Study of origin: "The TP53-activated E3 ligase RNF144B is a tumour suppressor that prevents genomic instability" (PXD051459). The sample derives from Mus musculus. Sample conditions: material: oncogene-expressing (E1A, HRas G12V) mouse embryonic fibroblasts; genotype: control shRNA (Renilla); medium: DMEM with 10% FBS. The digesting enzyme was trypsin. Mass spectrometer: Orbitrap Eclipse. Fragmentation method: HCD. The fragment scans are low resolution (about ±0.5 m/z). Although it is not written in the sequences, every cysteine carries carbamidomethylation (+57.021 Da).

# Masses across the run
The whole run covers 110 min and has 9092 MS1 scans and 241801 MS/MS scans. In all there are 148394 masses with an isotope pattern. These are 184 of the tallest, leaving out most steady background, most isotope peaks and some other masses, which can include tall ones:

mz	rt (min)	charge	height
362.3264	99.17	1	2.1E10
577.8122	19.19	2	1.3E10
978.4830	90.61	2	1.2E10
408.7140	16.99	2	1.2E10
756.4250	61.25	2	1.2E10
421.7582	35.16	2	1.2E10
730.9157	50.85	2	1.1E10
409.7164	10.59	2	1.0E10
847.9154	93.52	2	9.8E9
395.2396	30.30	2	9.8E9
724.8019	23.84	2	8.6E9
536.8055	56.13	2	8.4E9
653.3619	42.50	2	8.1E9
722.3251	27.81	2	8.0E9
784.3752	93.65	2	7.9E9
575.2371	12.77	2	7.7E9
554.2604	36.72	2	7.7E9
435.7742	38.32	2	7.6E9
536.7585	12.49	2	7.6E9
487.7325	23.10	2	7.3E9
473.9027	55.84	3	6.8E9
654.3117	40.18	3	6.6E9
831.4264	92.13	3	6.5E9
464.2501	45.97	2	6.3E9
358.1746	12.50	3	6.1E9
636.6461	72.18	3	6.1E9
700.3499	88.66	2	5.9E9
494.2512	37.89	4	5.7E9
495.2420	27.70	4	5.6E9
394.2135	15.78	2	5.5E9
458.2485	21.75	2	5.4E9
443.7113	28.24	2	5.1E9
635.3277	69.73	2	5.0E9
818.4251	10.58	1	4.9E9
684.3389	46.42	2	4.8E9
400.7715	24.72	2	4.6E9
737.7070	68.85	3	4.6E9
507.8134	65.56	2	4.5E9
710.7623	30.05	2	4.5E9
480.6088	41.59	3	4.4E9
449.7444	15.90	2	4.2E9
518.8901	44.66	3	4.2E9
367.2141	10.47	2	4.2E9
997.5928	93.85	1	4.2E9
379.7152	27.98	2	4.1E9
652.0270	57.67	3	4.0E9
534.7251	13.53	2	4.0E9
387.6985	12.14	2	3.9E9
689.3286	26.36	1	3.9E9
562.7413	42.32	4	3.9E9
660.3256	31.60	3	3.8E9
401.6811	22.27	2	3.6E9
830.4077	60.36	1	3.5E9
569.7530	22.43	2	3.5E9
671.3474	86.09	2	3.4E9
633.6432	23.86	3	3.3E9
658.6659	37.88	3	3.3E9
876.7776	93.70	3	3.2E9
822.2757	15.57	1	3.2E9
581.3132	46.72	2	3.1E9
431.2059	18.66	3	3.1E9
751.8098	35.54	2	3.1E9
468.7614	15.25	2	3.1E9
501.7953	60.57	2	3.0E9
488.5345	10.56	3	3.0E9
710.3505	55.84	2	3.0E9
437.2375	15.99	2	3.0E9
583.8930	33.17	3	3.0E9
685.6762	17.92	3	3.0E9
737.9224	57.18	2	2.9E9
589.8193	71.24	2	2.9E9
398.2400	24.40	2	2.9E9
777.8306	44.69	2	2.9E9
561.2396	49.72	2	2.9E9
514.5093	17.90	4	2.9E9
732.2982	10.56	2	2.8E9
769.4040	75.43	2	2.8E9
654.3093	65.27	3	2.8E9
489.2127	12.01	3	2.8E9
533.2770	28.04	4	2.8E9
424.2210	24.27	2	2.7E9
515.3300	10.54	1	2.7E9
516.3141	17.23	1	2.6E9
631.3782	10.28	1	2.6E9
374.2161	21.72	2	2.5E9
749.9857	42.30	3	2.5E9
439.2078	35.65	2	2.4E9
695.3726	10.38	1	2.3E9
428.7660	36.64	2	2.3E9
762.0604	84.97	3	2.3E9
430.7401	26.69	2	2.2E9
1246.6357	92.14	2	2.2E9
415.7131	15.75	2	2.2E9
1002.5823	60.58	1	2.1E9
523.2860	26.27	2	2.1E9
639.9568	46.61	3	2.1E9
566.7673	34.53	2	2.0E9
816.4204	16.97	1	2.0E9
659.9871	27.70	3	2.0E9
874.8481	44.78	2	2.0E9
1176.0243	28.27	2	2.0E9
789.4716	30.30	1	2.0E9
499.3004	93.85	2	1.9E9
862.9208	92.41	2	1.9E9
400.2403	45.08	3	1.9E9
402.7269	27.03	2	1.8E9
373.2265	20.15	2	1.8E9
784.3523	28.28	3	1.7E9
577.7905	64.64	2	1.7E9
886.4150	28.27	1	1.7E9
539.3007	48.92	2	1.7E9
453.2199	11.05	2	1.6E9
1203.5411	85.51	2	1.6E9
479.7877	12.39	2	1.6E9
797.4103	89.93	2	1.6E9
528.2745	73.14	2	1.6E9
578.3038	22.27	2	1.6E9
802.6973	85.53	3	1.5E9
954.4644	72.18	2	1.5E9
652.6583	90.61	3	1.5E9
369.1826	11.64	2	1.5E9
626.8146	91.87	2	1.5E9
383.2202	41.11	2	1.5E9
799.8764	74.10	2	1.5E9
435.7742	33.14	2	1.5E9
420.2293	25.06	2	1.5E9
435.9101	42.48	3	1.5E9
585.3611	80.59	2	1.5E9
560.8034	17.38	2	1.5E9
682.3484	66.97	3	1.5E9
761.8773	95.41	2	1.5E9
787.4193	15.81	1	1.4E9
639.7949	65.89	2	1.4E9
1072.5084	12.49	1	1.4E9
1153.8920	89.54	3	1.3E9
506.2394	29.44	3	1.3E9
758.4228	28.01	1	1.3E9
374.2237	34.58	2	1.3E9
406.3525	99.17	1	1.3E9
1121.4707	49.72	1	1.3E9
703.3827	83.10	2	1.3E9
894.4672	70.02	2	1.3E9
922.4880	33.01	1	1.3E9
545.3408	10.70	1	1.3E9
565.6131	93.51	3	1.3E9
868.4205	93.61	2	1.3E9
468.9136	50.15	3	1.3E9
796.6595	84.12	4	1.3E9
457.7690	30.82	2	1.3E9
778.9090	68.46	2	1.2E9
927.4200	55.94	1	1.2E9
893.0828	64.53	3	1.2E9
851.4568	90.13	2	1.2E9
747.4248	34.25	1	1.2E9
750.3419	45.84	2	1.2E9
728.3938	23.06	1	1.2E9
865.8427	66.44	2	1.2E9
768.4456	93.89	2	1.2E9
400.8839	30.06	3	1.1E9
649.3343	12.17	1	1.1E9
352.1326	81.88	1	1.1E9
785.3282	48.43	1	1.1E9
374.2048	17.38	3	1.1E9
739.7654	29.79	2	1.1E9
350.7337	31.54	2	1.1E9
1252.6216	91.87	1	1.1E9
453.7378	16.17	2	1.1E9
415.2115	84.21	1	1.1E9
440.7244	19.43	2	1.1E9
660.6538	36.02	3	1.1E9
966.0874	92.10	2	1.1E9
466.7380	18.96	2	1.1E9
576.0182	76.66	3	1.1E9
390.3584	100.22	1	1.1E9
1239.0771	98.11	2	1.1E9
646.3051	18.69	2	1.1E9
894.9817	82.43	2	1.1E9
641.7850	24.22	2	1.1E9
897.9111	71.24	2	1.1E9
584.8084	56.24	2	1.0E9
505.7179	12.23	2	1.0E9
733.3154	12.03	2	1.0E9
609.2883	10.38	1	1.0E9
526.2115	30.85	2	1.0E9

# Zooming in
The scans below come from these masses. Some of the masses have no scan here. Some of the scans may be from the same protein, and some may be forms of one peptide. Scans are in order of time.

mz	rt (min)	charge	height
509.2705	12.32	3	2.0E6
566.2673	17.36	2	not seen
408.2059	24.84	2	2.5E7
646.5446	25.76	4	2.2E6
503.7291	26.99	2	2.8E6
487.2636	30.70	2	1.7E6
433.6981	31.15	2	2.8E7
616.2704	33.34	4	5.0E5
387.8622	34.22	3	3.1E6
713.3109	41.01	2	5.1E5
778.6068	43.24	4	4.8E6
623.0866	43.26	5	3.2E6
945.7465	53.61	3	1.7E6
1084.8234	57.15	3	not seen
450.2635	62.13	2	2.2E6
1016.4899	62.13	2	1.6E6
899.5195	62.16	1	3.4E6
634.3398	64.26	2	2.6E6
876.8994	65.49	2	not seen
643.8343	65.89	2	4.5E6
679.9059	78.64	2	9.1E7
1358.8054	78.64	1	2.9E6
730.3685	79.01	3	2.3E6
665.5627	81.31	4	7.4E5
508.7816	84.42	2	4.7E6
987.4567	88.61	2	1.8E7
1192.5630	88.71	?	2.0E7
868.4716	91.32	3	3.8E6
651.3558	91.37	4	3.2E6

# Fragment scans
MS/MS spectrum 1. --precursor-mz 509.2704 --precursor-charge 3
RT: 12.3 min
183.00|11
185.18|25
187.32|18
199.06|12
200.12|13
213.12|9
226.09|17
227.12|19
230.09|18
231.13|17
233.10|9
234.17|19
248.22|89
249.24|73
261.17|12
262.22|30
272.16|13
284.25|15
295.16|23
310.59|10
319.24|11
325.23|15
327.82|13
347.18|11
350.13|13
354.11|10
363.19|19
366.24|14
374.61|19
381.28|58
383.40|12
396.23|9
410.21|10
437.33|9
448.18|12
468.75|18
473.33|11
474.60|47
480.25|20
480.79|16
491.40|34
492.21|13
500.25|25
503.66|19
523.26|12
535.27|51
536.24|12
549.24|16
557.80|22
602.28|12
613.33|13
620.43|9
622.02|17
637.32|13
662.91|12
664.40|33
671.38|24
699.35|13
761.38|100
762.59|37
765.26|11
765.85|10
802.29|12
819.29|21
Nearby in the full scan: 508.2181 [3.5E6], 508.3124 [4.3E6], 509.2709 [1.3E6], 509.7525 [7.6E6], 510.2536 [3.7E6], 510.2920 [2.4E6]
Matches: {"SPVKPQQPESTTAR": "secure, 99%"}
What each peak is: 761.38 y7; 381.28 y7++; 535.27 y5; 491.40 b5-H2O; 664.40 y6; 185.18 b2; 671.38 y12++; 557.80 y10++; 622.02 y11++; 284.25 b3; 492.21 b5-H2O iso1; 637.32 b6; 536.24 y5 iso1; 448.18 y4 or y12+++; 383.40 b7++; 347.18 y3; 319.24 b6++

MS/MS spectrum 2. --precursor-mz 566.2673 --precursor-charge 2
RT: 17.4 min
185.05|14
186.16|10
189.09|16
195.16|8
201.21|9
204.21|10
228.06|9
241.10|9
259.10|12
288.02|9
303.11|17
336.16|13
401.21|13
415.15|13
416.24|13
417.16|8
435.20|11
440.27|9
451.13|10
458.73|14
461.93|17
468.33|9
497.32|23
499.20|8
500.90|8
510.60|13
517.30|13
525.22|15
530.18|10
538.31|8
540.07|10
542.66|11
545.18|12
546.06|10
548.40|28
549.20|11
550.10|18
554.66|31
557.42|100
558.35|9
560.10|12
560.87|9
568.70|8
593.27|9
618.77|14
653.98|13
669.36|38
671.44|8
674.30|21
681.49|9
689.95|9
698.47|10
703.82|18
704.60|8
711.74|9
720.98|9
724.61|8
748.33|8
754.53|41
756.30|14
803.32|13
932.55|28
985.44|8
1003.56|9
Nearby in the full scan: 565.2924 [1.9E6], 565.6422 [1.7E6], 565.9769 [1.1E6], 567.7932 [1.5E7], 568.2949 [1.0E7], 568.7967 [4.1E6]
Matches: {"QAEEEELQR": "secure, 99%"}
What each peak is: 557.42 precursor-H2O++; 674.30 y5; 303.11 y2; 803.32 y6; 416.24 y3; 545.18 y4; 1003.56 y8; 985.44 y8-H2O

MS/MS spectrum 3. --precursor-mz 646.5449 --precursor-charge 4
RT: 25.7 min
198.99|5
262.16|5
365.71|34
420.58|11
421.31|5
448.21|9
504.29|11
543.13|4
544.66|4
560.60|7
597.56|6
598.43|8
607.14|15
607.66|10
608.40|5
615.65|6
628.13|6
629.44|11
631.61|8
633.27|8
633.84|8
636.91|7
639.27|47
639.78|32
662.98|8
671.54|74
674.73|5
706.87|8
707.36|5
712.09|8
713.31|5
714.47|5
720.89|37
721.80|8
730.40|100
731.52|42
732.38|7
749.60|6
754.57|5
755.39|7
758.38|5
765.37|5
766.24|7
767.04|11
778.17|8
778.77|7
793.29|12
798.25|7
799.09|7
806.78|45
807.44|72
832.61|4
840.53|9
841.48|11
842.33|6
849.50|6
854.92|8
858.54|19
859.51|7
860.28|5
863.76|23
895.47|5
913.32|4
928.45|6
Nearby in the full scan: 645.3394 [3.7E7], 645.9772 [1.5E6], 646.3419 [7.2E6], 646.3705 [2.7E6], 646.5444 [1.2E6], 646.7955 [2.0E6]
Matches: {"DNHHQGSHGDGAQVN[Deamidated]GIQPEEISR": "probable, 95%"}
What each peak is: 730.40 y6; 671.54 b13++; 806.78 b16++; 731.52 y6 iso1; 720.89 b14++; 365.71 y6++; 863.76 b17++; 858.54 y7; 607.14 b12++; 504.29 y4 or b4; 841.48 y7-NH3; 840.53 y7-H2O; 448.21 b13+++ or b8-H2O++; 633.27 y5; 859.51 y7 iso1; 842.33 y7-NH3 iso1; 262.16 y2; 758.38 b7-H2O; 913.32 b8

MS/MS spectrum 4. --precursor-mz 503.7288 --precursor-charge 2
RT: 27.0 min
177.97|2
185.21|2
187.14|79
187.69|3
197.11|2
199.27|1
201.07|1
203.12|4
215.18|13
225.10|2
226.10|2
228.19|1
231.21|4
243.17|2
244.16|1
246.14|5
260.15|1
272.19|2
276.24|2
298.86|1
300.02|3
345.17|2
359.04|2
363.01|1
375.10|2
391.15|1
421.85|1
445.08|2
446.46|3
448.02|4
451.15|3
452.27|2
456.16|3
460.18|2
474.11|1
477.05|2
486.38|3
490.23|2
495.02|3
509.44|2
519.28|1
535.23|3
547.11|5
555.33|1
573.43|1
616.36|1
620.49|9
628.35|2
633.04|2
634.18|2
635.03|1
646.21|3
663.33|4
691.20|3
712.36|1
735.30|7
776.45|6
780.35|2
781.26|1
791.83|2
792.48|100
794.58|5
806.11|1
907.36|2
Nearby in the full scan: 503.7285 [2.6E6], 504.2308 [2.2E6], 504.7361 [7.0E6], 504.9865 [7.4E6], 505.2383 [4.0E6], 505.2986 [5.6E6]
Matches: {"DVGDDCVVK": "secure, 98%"}
What each peak is: 792.48 y7; 187.14 a2; 215.18 b2; 620.49 y5; 735.30 y6; 246.14 y2; 446.46 y8++; 495.02 precursor-H2O++

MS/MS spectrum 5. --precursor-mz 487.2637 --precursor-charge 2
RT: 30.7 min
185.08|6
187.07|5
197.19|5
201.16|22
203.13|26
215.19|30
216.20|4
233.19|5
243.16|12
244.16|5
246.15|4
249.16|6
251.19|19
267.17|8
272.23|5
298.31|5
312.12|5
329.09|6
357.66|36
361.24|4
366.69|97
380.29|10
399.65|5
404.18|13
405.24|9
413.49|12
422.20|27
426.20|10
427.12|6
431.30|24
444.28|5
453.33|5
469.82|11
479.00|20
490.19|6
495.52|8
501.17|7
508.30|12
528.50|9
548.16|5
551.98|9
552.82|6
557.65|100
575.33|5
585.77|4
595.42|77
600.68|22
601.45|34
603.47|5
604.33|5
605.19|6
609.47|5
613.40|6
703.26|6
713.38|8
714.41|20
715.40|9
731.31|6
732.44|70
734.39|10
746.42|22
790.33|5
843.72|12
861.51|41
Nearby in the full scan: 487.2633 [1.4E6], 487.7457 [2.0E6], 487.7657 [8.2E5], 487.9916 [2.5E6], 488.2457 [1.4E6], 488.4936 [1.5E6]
Matches: {"LEDDLQIK": "uncertain, 45%", "IEQLDEVK": "outside chance, 10%"}
What each peak is (best match): 366.69 y6++; 215.19 a2; 714.41 b6; 251.19 y4++; 243.16 b2; 715.40 b6 iso1; 713.38 y6-H2O; 731.31 y6

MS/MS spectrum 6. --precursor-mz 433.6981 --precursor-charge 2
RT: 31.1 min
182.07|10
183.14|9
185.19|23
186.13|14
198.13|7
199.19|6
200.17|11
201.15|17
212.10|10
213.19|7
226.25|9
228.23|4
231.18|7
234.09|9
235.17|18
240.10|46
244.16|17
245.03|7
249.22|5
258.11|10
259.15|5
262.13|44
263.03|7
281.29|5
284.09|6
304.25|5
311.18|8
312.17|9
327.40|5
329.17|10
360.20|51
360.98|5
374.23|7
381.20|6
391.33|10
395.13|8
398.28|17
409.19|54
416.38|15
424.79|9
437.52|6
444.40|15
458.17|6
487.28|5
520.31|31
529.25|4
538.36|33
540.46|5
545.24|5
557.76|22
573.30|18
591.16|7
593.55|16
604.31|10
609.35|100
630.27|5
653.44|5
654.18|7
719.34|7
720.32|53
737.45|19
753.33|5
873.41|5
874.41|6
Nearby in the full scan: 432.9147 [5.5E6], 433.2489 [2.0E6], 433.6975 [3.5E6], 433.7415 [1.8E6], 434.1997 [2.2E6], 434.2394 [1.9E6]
Matches: unidentified

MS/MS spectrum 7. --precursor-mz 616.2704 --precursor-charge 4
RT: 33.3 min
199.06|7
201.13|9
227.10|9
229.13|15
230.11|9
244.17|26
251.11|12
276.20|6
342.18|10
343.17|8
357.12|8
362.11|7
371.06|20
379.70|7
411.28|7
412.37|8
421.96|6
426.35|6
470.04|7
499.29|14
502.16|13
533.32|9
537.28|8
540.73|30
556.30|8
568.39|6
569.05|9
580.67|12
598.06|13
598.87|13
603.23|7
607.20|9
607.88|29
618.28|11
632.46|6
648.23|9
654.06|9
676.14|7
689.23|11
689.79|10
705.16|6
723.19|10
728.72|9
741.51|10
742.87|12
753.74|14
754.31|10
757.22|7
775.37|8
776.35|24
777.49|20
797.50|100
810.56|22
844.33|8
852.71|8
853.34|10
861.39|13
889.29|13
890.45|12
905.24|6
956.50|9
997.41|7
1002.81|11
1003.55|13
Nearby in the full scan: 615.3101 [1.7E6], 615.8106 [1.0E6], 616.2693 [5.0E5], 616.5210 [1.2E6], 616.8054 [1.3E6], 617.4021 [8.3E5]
Matches: {"IHCWGSQSENRPSFQDCEPK": "secure, 99%"}
What each peak is: 797.50 y13++; 244.17 y2; 776.35 y6; 371.06 b6++; 753.74 y12++; 861.39 y14++; 251.11 b2; 689.23 y11++; 741.51 b6; 533.32 y4; 956.50 b8; 227.10 y2-NH3; 648.23 y5; 844.33 b14++; 411.28 b3; 632.46 y10++

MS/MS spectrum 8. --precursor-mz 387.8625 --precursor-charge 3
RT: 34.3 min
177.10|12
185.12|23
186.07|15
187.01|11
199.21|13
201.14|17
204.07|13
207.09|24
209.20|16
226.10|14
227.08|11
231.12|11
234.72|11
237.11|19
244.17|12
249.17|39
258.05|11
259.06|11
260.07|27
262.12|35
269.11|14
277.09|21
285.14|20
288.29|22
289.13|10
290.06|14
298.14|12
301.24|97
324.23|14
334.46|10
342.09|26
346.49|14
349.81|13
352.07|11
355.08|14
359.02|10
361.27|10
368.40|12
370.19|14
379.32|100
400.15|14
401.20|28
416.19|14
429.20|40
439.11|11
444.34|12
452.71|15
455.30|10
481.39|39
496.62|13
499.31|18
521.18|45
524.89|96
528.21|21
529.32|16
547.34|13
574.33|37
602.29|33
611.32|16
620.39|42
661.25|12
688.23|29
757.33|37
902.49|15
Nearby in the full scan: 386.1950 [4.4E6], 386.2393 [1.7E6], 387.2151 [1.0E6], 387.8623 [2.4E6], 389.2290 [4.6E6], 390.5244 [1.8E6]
Matches: {"LSGFHVCVDK": "secure, 99%"}
What each peak is: 379.32 y6++; 524.89 y9++; 521.18 y4; 620.39 y5; 481.39 y8++; 757.33 y6; 262.12 y2; 401.20 b7++; 201.14 b2; 452.71 y7++; 258.05 b3; 361.27 y3

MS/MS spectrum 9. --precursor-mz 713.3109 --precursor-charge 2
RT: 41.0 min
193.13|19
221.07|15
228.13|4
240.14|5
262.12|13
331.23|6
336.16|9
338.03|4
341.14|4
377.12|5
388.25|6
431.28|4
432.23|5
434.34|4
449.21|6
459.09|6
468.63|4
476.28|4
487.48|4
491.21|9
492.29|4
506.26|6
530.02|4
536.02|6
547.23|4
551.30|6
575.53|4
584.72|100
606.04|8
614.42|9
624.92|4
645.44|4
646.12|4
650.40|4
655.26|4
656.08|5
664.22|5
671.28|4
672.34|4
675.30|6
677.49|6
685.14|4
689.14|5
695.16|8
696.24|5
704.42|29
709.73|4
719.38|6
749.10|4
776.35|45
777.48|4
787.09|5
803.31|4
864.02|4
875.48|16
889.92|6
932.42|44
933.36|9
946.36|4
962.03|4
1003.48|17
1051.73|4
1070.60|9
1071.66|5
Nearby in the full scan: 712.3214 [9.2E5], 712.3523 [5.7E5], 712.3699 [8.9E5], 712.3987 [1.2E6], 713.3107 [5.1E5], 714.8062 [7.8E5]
Matches: {"GYDSAGVGLDGGN[Deamidated]DK": "secure, 98%"}
What each peak is: 776.35 y8; 932.42 y10; 704.42 precursor-H2O++; 193.13 a2; 1003.48 y11; 875.48 y9; 221.07 b2; 262.12 y2; 933.36 y10 iso1; 491.21 y5; 336.16 b3; 551.30 b6; 719.38 y7; 377.12 y3; 777.48 y8 iso1; 476.28 b5-H2O; 650.40 b7

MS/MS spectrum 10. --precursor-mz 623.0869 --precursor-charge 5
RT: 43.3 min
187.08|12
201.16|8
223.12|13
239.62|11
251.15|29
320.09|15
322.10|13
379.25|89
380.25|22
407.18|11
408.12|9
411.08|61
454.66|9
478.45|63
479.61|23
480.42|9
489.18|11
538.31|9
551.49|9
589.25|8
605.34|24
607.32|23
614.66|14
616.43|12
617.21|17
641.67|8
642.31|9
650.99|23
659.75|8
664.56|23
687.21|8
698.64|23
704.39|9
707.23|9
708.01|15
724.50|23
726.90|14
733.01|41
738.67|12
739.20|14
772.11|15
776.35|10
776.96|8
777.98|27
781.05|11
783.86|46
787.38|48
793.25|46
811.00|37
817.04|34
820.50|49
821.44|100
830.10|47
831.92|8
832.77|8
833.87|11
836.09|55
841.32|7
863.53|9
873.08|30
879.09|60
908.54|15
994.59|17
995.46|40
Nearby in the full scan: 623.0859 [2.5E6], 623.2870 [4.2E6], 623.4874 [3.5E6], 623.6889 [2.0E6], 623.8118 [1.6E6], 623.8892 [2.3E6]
Matches: {"EPERPVQHEESIEGEADHSGYAGEVGFR": "secure, 99%"}
What each peak is: 379.25 y3; 478.45 y4; 879.09 b24+++; 836.09 b23+++; 793.25 b21+++; 817.04 b22+++; 479.61 y4 iso1; 664.56 y6; 607.32 y5; 380.25 y3 iso1; 322.10 y2; 616.43 b10++; 781.05 b13++; 776.35 y15++; 659.75 b11++; 589.25 y5-H2O; 841.32 y16++

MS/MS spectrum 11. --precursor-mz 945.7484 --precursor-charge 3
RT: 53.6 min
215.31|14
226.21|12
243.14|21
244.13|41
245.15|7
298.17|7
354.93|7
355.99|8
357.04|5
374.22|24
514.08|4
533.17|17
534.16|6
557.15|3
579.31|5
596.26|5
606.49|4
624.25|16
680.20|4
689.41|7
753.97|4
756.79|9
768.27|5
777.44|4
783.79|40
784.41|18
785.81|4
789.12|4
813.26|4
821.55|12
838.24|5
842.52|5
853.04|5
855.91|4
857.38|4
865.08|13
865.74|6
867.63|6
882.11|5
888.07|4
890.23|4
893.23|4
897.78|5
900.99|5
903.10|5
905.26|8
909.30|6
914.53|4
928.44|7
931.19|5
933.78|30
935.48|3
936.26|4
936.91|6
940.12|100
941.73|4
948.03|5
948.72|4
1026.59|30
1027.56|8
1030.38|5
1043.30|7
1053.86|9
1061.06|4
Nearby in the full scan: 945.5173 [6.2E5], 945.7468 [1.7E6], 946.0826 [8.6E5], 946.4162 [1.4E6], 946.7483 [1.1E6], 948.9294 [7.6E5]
Relative to scan 7, this peptide measures about 373.17 Da heavier. Recurring here: scan 7's y2, y4, y11++ and y12++. Shifted by that mass: that scan's b2 to 624.25 (b5 here), b3 to 784.41 (b6 here).
Matches: {"ELMIHCWGSQSENRPSFQDCEPK": "secure, 99%"}
What each peak is: 940.12 precursor-H2O+++; 244.13 y2; 783.79 y19+++; 1026.59 y17++; 933.78 y16++; 374.22 b3; 243.14 b2; 784.41 b6; 533.17 y4; 624.25 b5; 215.31 a2; 821.55 y20+++; 226.21 y2-H2O; 689.41 y11++; 534.16 y4 iso1; 753.97 y12++

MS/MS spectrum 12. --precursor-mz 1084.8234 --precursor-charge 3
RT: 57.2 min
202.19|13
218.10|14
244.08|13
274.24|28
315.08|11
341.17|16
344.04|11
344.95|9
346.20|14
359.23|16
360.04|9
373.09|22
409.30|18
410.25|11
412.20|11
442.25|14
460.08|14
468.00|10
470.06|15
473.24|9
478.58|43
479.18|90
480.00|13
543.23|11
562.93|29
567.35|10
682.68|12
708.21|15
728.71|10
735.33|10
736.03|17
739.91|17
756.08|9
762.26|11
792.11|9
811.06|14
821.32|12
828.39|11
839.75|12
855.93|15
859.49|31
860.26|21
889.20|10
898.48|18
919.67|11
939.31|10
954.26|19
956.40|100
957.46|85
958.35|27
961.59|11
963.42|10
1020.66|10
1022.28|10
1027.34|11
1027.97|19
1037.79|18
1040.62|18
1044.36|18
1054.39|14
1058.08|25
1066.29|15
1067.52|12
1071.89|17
Matches: none found

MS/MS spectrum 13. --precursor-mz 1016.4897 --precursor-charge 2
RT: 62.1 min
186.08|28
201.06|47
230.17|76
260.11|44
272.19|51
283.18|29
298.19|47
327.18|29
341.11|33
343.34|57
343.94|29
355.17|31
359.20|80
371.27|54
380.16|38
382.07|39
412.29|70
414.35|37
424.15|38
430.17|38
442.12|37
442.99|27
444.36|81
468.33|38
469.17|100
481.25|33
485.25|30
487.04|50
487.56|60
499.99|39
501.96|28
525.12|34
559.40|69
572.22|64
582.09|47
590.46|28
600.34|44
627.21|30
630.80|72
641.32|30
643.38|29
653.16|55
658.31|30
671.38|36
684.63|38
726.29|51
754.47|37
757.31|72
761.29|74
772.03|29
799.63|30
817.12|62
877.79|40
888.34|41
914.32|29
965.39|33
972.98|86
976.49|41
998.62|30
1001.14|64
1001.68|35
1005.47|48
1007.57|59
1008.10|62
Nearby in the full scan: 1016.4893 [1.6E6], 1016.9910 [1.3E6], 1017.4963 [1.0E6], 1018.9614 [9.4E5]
Matches: {"SAAEAGIATPGTEDSDDALLK": "secure, 99%"}
What each peak is: 972.98 y20++; 444.36 y4; 359.20 b4; 230.17 b3; 630.80 y12++; 559.40 y5; 1007.57 precursor-H2O++; 1005.47 y9; 600.34 b7; 260.11 y2; 430.17 b5; 671.38 b8; 643.38 a8

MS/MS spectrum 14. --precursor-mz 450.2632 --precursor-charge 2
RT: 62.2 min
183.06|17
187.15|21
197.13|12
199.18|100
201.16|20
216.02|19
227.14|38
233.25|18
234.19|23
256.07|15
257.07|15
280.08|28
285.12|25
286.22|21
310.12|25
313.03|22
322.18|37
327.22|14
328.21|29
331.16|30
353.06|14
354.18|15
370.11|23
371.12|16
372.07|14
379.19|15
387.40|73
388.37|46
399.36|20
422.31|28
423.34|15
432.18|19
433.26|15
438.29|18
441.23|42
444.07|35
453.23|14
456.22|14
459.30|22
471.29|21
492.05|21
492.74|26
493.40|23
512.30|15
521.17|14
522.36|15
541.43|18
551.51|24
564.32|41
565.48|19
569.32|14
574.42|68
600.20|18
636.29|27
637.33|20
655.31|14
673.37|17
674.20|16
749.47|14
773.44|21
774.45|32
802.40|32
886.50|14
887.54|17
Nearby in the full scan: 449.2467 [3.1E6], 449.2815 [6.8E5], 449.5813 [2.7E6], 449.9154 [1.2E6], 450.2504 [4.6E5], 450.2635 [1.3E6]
Matches: {"IITLAGPTN": "secure, 99%"}
What each peak is: 199.18 a2; 227.14 b2; 331.16 y3; 328.21 b3; 310.12 b3-H2O; 234.19 y2; 459.30 y5; 673.37 y7; 512.30 b5; 569.32 b6; 749.47 b8-H2O

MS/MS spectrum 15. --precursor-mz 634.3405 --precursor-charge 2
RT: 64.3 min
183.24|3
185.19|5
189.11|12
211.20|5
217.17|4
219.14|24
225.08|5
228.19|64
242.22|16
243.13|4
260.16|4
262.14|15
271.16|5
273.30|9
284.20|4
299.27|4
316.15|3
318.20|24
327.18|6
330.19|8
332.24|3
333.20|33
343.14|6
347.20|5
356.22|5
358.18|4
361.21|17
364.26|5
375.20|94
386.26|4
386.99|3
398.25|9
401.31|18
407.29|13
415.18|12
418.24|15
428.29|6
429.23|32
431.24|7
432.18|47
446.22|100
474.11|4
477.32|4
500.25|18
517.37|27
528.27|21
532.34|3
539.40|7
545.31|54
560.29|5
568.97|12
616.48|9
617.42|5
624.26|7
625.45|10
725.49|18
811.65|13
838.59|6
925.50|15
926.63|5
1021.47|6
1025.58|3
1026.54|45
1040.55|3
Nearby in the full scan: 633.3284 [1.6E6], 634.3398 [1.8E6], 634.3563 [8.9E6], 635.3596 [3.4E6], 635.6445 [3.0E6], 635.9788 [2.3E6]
Matches: {"IQTSITFLCGK": "probable, 90%"}
What each peak is: 1026.54 y9; 725.49 y6; 242.22 b2; 925.50 y8; 568.97 y10-H2O++; 625.45 precursor-H2O++; 616.48 a6; 624.26 y5; 343.14 b3; 838.59 y7; 364.26 y3; 926.63 y8 iso1; 225.08 b2-NH3; 347.20 y3-NH3; 477.32 y4

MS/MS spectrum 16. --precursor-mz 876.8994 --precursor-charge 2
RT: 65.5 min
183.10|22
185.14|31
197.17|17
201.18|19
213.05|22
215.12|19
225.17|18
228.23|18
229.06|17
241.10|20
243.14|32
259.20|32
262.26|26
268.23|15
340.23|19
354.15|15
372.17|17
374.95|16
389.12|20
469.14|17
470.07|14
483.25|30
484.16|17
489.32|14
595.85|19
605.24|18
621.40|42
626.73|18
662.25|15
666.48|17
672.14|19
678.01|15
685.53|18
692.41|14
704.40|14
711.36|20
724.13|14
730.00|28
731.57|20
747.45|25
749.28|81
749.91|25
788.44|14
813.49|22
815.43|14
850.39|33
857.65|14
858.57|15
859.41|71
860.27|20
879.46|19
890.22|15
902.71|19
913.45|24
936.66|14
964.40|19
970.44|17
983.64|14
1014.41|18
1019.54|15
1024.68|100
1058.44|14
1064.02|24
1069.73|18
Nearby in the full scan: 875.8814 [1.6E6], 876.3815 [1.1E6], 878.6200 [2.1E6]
Matches: {"ELEELDFQGATEESR": "secure, 99%"}
What each peak is: 1024.68 y9; 749.28 y7; 621.40 y5; 243.14 b2; 483.25 b4-H2O; 262.26 y2; 711.36 b6-H2O; 215.12 a2; 225.17 b2-H2O; 372.17 b3; 354.15 b3-H2O; 858.57 b7-H2O; 692.41 y6

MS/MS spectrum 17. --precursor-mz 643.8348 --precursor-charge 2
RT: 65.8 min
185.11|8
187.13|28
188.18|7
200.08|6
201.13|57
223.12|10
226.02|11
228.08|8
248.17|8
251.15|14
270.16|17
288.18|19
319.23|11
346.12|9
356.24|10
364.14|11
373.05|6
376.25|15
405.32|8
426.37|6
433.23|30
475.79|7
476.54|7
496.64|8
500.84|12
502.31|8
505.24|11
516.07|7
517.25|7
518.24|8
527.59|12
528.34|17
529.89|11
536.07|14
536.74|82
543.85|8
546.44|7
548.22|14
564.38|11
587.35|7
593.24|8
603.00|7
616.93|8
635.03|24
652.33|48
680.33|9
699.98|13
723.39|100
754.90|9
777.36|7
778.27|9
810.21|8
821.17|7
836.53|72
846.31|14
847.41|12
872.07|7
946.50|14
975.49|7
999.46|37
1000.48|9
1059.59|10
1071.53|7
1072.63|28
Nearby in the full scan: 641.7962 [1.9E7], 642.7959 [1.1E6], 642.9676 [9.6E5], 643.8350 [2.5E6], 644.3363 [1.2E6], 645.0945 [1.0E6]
Matches: {"SLSYLAFEGATK": "secure, 99%"}
What each peak is: 723.39 y7; 836.53 y8; 201.13 b2; 652.33 y6; 999.46 y9; 433.23 b4-H2O; 635.03 precursor-H2O++; 288.18 b3; 270.16 b3-H2O; 376.25 y4; 505.24 y5; 564.38 b5; 319.23 y3; 1000.48 y9 iso1; 248.17 y2; 543.85 y10++; 546.44 b5-H2O

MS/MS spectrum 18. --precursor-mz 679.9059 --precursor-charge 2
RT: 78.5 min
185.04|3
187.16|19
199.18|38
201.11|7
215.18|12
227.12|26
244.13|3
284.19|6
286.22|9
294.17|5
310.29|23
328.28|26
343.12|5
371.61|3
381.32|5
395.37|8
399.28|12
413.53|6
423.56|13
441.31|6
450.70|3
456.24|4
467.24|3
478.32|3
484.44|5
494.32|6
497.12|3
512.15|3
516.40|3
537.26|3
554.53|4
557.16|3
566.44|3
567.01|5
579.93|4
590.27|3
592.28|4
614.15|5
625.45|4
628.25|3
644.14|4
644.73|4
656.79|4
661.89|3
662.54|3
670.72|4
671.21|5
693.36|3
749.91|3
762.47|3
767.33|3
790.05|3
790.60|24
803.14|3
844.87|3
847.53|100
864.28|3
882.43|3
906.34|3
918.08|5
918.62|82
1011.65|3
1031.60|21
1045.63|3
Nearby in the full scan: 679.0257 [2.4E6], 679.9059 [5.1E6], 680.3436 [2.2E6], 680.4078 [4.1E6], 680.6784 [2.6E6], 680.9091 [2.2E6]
Compared with scan 14, this peptide measures about 459.29 Da heavier. The peaks in common include scan 14's b2 and b3. Shifted by that mass: scan 14's y2 to 693.36 (y6 here), y3 to 790.60 (y7 here), y5 to 918.62 (y9 here).
Matches: {"IITLAGPTNAIFK": "secure, 99%"}
What each peak is: 847.53 y8; 918.62 y9; 199.18 a2; 328.28 b3; 227.12 b2; 790.60 y7; 310.29 b3-H2O; 1031.60 y10; 441.31 b4; 494.32 b5-H2O; 294.17 y2; 484.44 a5; 592.28 y5; 693.36 y6; 478.32 y4

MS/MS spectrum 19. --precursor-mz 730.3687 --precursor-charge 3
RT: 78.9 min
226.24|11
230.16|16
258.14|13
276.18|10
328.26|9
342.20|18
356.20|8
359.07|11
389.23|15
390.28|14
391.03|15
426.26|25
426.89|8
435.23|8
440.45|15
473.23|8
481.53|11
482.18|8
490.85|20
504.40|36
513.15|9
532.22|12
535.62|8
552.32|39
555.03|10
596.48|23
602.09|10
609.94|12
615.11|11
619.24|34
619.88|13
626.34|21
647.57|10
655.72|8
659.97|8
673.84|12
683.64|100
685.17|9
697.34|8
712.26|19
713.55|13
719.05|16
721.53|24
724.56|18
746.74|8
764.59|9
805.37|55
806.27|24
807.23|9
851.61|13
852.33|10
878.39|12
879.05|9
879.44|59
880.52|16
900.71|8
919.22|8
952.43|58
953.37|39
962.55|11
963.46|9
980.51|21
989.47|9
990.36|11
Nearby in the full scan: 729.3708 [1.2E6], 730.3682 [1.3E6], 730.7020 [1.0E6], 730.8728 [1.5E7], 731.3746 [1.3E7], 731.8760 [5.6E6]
Matches: {"VREQLGPVTQEFWDN[Deamidated]LEK": "secure, 98%"}
What each peak is: 879.44 b8; 952.43 y7; 805.37 y6; 953.37 y7 iso1; 504.40 y4; 619.24 y5; 806.27 y6 iso1; 980.51 b9; 626.34 b5; 490.85 b9++; 724.56 precursor-H2O+++; 342.20 b6++; 880.52 b8 iso1; 389.23 y3; 440.45 b8++; 258.14 y2-H2O; 962.55 b9-H2O; 276.18 y2; 555.03 b10++; 655.72 y10++

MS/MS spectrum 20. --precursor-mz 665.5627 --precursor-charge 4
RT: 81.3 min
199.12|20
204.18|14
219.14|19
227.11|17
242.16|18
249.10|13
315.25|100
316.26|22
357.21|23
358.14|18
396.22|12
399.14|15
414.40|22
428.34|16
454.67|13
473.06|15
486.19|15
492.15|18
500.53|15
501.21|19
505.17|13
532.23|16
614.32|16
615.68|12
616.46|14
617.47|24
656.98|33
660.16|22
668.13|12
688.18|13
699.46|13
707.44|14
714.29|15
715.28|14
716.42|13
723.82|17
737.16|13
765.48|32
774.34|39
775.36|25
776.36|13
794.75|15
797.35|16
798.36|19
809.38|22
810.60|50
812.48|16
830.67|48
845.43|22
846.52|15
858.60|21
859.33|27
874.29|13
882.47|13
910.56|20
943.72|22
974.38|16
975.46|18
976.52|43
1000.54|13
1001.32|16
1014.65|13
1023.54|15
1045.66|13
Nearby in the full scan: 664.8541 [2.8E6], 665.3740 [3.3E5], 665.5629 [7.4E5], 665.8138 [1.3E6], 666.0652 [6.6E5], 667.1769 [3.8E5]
Matches: {"EFHWNTEEDFKPVPECWIPAK": "secure, 99%"}
What each peak is: 315.25 y3; 830.67 b13++; 774.34 y6; 775.36 y6 iso1; 943.72 b15++; 414.40 b3; 858.60 y14++; 798.36 b6-NH3; 428.34 y4; 614.32 y5; 797.35 b6-H2O; 714.29 b5; 1023.54 b16++; 1000.54 y8; 249.10 a2; 396.22 b3-H2O

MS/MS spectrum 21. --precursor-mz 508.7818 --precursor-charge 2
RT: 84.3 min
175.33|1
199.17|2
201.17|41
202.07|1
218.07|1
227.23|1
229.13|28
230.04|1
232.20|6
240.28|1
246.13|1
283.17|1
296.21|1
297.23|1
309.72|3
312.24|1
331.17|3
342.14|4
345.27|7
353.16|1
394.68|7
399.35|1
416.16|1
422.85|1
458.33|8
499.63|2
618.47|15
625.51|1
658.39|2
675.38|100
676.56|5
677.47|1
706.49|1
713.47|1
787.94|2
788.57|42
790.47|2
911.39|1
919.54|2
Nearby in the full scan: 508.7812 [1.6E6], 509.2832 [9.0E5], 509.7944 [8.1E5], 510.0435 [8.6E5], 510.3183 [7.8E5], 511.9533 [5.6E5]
Matches: {"DLIGCIIGR": "secure, 99%"}
What each peak is: 675.38 y6; 788.57 y7; 201.17 a2; 229.13 b2; 618.47 y5; 458.33 y4; 394.68 y7++; 345.27 y3; 232.20 y2; 676.56 y6 iso1; 342.14 b3; 309.72 y5++

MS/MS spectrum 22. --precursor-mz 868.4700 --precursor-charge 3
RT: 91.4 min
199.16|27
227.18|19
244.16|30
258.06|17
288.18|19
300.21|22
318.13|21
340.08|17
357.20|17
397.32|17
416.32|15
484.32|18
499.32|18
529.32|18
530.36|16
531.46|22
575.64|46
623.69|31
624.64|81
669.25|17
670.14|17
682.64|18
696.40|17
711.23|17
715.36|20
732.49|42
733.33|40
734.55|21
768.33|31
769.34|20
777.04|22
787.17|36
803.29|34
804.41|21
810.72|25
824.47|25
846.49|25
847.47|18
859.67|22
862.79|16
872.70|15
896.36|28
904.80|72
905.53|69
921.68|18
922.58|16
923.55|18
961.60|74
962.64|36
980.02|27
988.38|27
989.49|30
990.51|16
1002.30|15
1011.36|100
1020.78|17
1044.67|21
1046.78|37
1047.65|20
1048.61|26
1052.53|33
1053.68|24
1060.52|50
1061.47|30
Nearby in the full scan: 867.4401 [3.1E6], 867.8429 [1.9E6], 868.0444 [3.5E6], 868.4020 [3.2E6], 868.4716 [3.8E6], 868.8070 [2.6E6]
Matches: {"LLQEVVLGMCYLHSLN[Deamidated]PPLLHR": "uncertain, 60%"}
What each peak is: 1011.36 y17++; 961.60 y16++; 904.80 y15++; 1060.52 y18++; 732.49 y6; 199.16 a2; 810.72 b21+++ or y13++; 227.18 b2; 484.32 b4; 862.79 precursor-H2O+++

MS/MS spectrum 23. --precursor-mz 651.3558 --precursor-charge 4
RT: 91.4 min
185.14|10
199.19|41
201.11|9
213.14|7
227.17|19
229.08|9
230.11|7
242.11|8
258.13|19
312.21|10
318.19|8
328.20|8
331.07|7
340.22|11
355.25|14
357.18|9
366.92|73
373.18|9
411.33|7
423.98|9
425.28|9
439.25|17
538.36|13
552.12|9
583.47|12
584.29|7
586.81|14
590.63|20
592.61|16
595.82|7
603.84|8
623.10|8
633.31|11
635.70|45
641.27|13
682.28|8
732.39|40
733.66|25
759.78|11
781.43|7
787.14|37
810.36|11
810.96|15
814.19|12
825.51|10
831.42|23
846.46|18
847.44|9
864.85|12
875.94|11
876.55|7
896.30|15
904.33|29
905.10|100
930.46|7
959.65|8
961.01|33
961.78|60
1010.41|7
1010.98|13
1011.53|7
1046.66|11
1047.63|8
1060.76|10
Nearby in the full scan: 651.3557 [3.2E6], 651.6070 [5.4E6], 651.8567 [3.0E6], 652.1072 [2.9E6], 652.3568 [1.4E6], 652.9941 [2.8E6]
Matches: {"LLQEVVLGMCYLHSLNPPLLHR": "secure, 99%"}
What each peak is: 366.92 y6++; 199.19 a2; 732.39 y6; 961.01 y16++; 904.33 y15++; 227.17 b2; 846.46 y7; 355.25 b3; 641.27 y16+++; 538.36 y4; 875.94 y14++; 810.36 y13++ or b21+++; 1046.66 y9; 312.21 y2; 425.28 y3; 423.98 y7++; 847.44 y7 iso1; 318.19 y5++; 682.28 b6; 959.65 y8; 1047.63 y9 iso1; 1010.41 y17++; 213.14 y3++

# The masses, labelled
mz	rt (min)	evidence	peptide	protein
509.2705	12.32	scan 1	SPVKPQQPESTTAR	Heatr6
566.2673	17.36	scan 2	QAEEEELQR	Rbsn
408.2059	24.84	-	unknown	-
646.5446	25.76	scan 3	DNHHQGSHGDGAQVN[Deamidated]GIQPEEISR	Uso1
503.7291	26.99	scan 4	DVGDDCVVK	Haus7
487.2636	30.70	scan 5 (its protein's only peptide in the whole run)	LEDDLQIK (only a guess)	Tnni3k, if the peptide is right (rests on one peptide)
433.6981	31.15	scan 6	unknown	-
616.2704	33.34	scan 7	IHCWGSQSENRPSFQDCEPK	Ripk3
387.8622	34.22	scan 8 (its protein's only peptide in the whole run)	LSGFHVCVDK	Eef1akmt2 (rests on one peptide)
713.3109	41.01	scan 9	GYDSAGVGLDGGN[Deamidated]DK	Gfpt1
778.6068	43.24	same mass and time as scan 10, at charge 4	EPERPVQHEESIEGEADHSGYAGEVGFR	Ufd1
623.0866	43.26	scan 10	EPERPVQHEESIEGEADHSGYAGEVGFR	Ufd1
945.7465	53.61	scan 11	ELMIHCWGSQSENRPSFQDCEPK	Ripk3
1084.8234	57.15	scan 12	unknown	-
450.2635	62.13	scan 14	IITLAGPTN	Pcbp2
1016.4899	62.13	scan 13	SAAEAGIATPGTEDSDDALLK	Psmd4
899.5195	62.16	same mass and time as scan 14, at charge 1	IITLAGPTN	Pcbp2
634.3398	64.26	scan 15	IQTSITFLCGK	Igf2r
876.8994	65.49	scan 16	ELEELDFQGATEESR	Serpinb6
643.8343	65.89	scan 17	SLSYLAFEGATK	Exosc3
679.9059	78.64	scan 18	IITLAGPTNAIFK	Pcbp2
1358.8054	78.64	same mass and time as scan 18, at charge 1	IITLAGPTNAIFK	Pcbp2
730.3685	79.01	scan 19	VREQLGPVTQEFWDN[Deamidated]LEK	APOA1 of Bos taurus, a contaminant
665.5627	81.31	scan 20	EFHWNTEEDFKPVPECWIPAK	Rlig1
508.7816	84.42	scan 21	DLIGCIIGR	Pcbp2 (or a close relative)
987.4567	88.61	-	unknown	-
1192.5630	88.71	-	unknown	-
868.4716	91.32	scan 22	LLQEVVLGMCYLHSLN[Deamidated]PPLLHR (uncertain)	Ripk3, if the peptide is right
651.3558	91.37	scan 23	LLQEVVLGMCYLHSLNPPLLHR	Ripk3

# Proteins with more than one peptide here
- Scans 7, 11 and 23: 3 peptides of Receptor-interacting serine/threonine-protein kinase 3 (Ripk3, Q9QZL0). These scans cover residues 121-142 and 265-287 of its 486 residues. Scan 22 may belong here too.
- Scans 14, 18 and 21: 3 peptides of Poly(rC)-binding protein 2 (Pcbp2, Q61990). These scans cover residues 58-70 and 294-302 of its 362 residues. 1 of the peptides could also come from a close relative.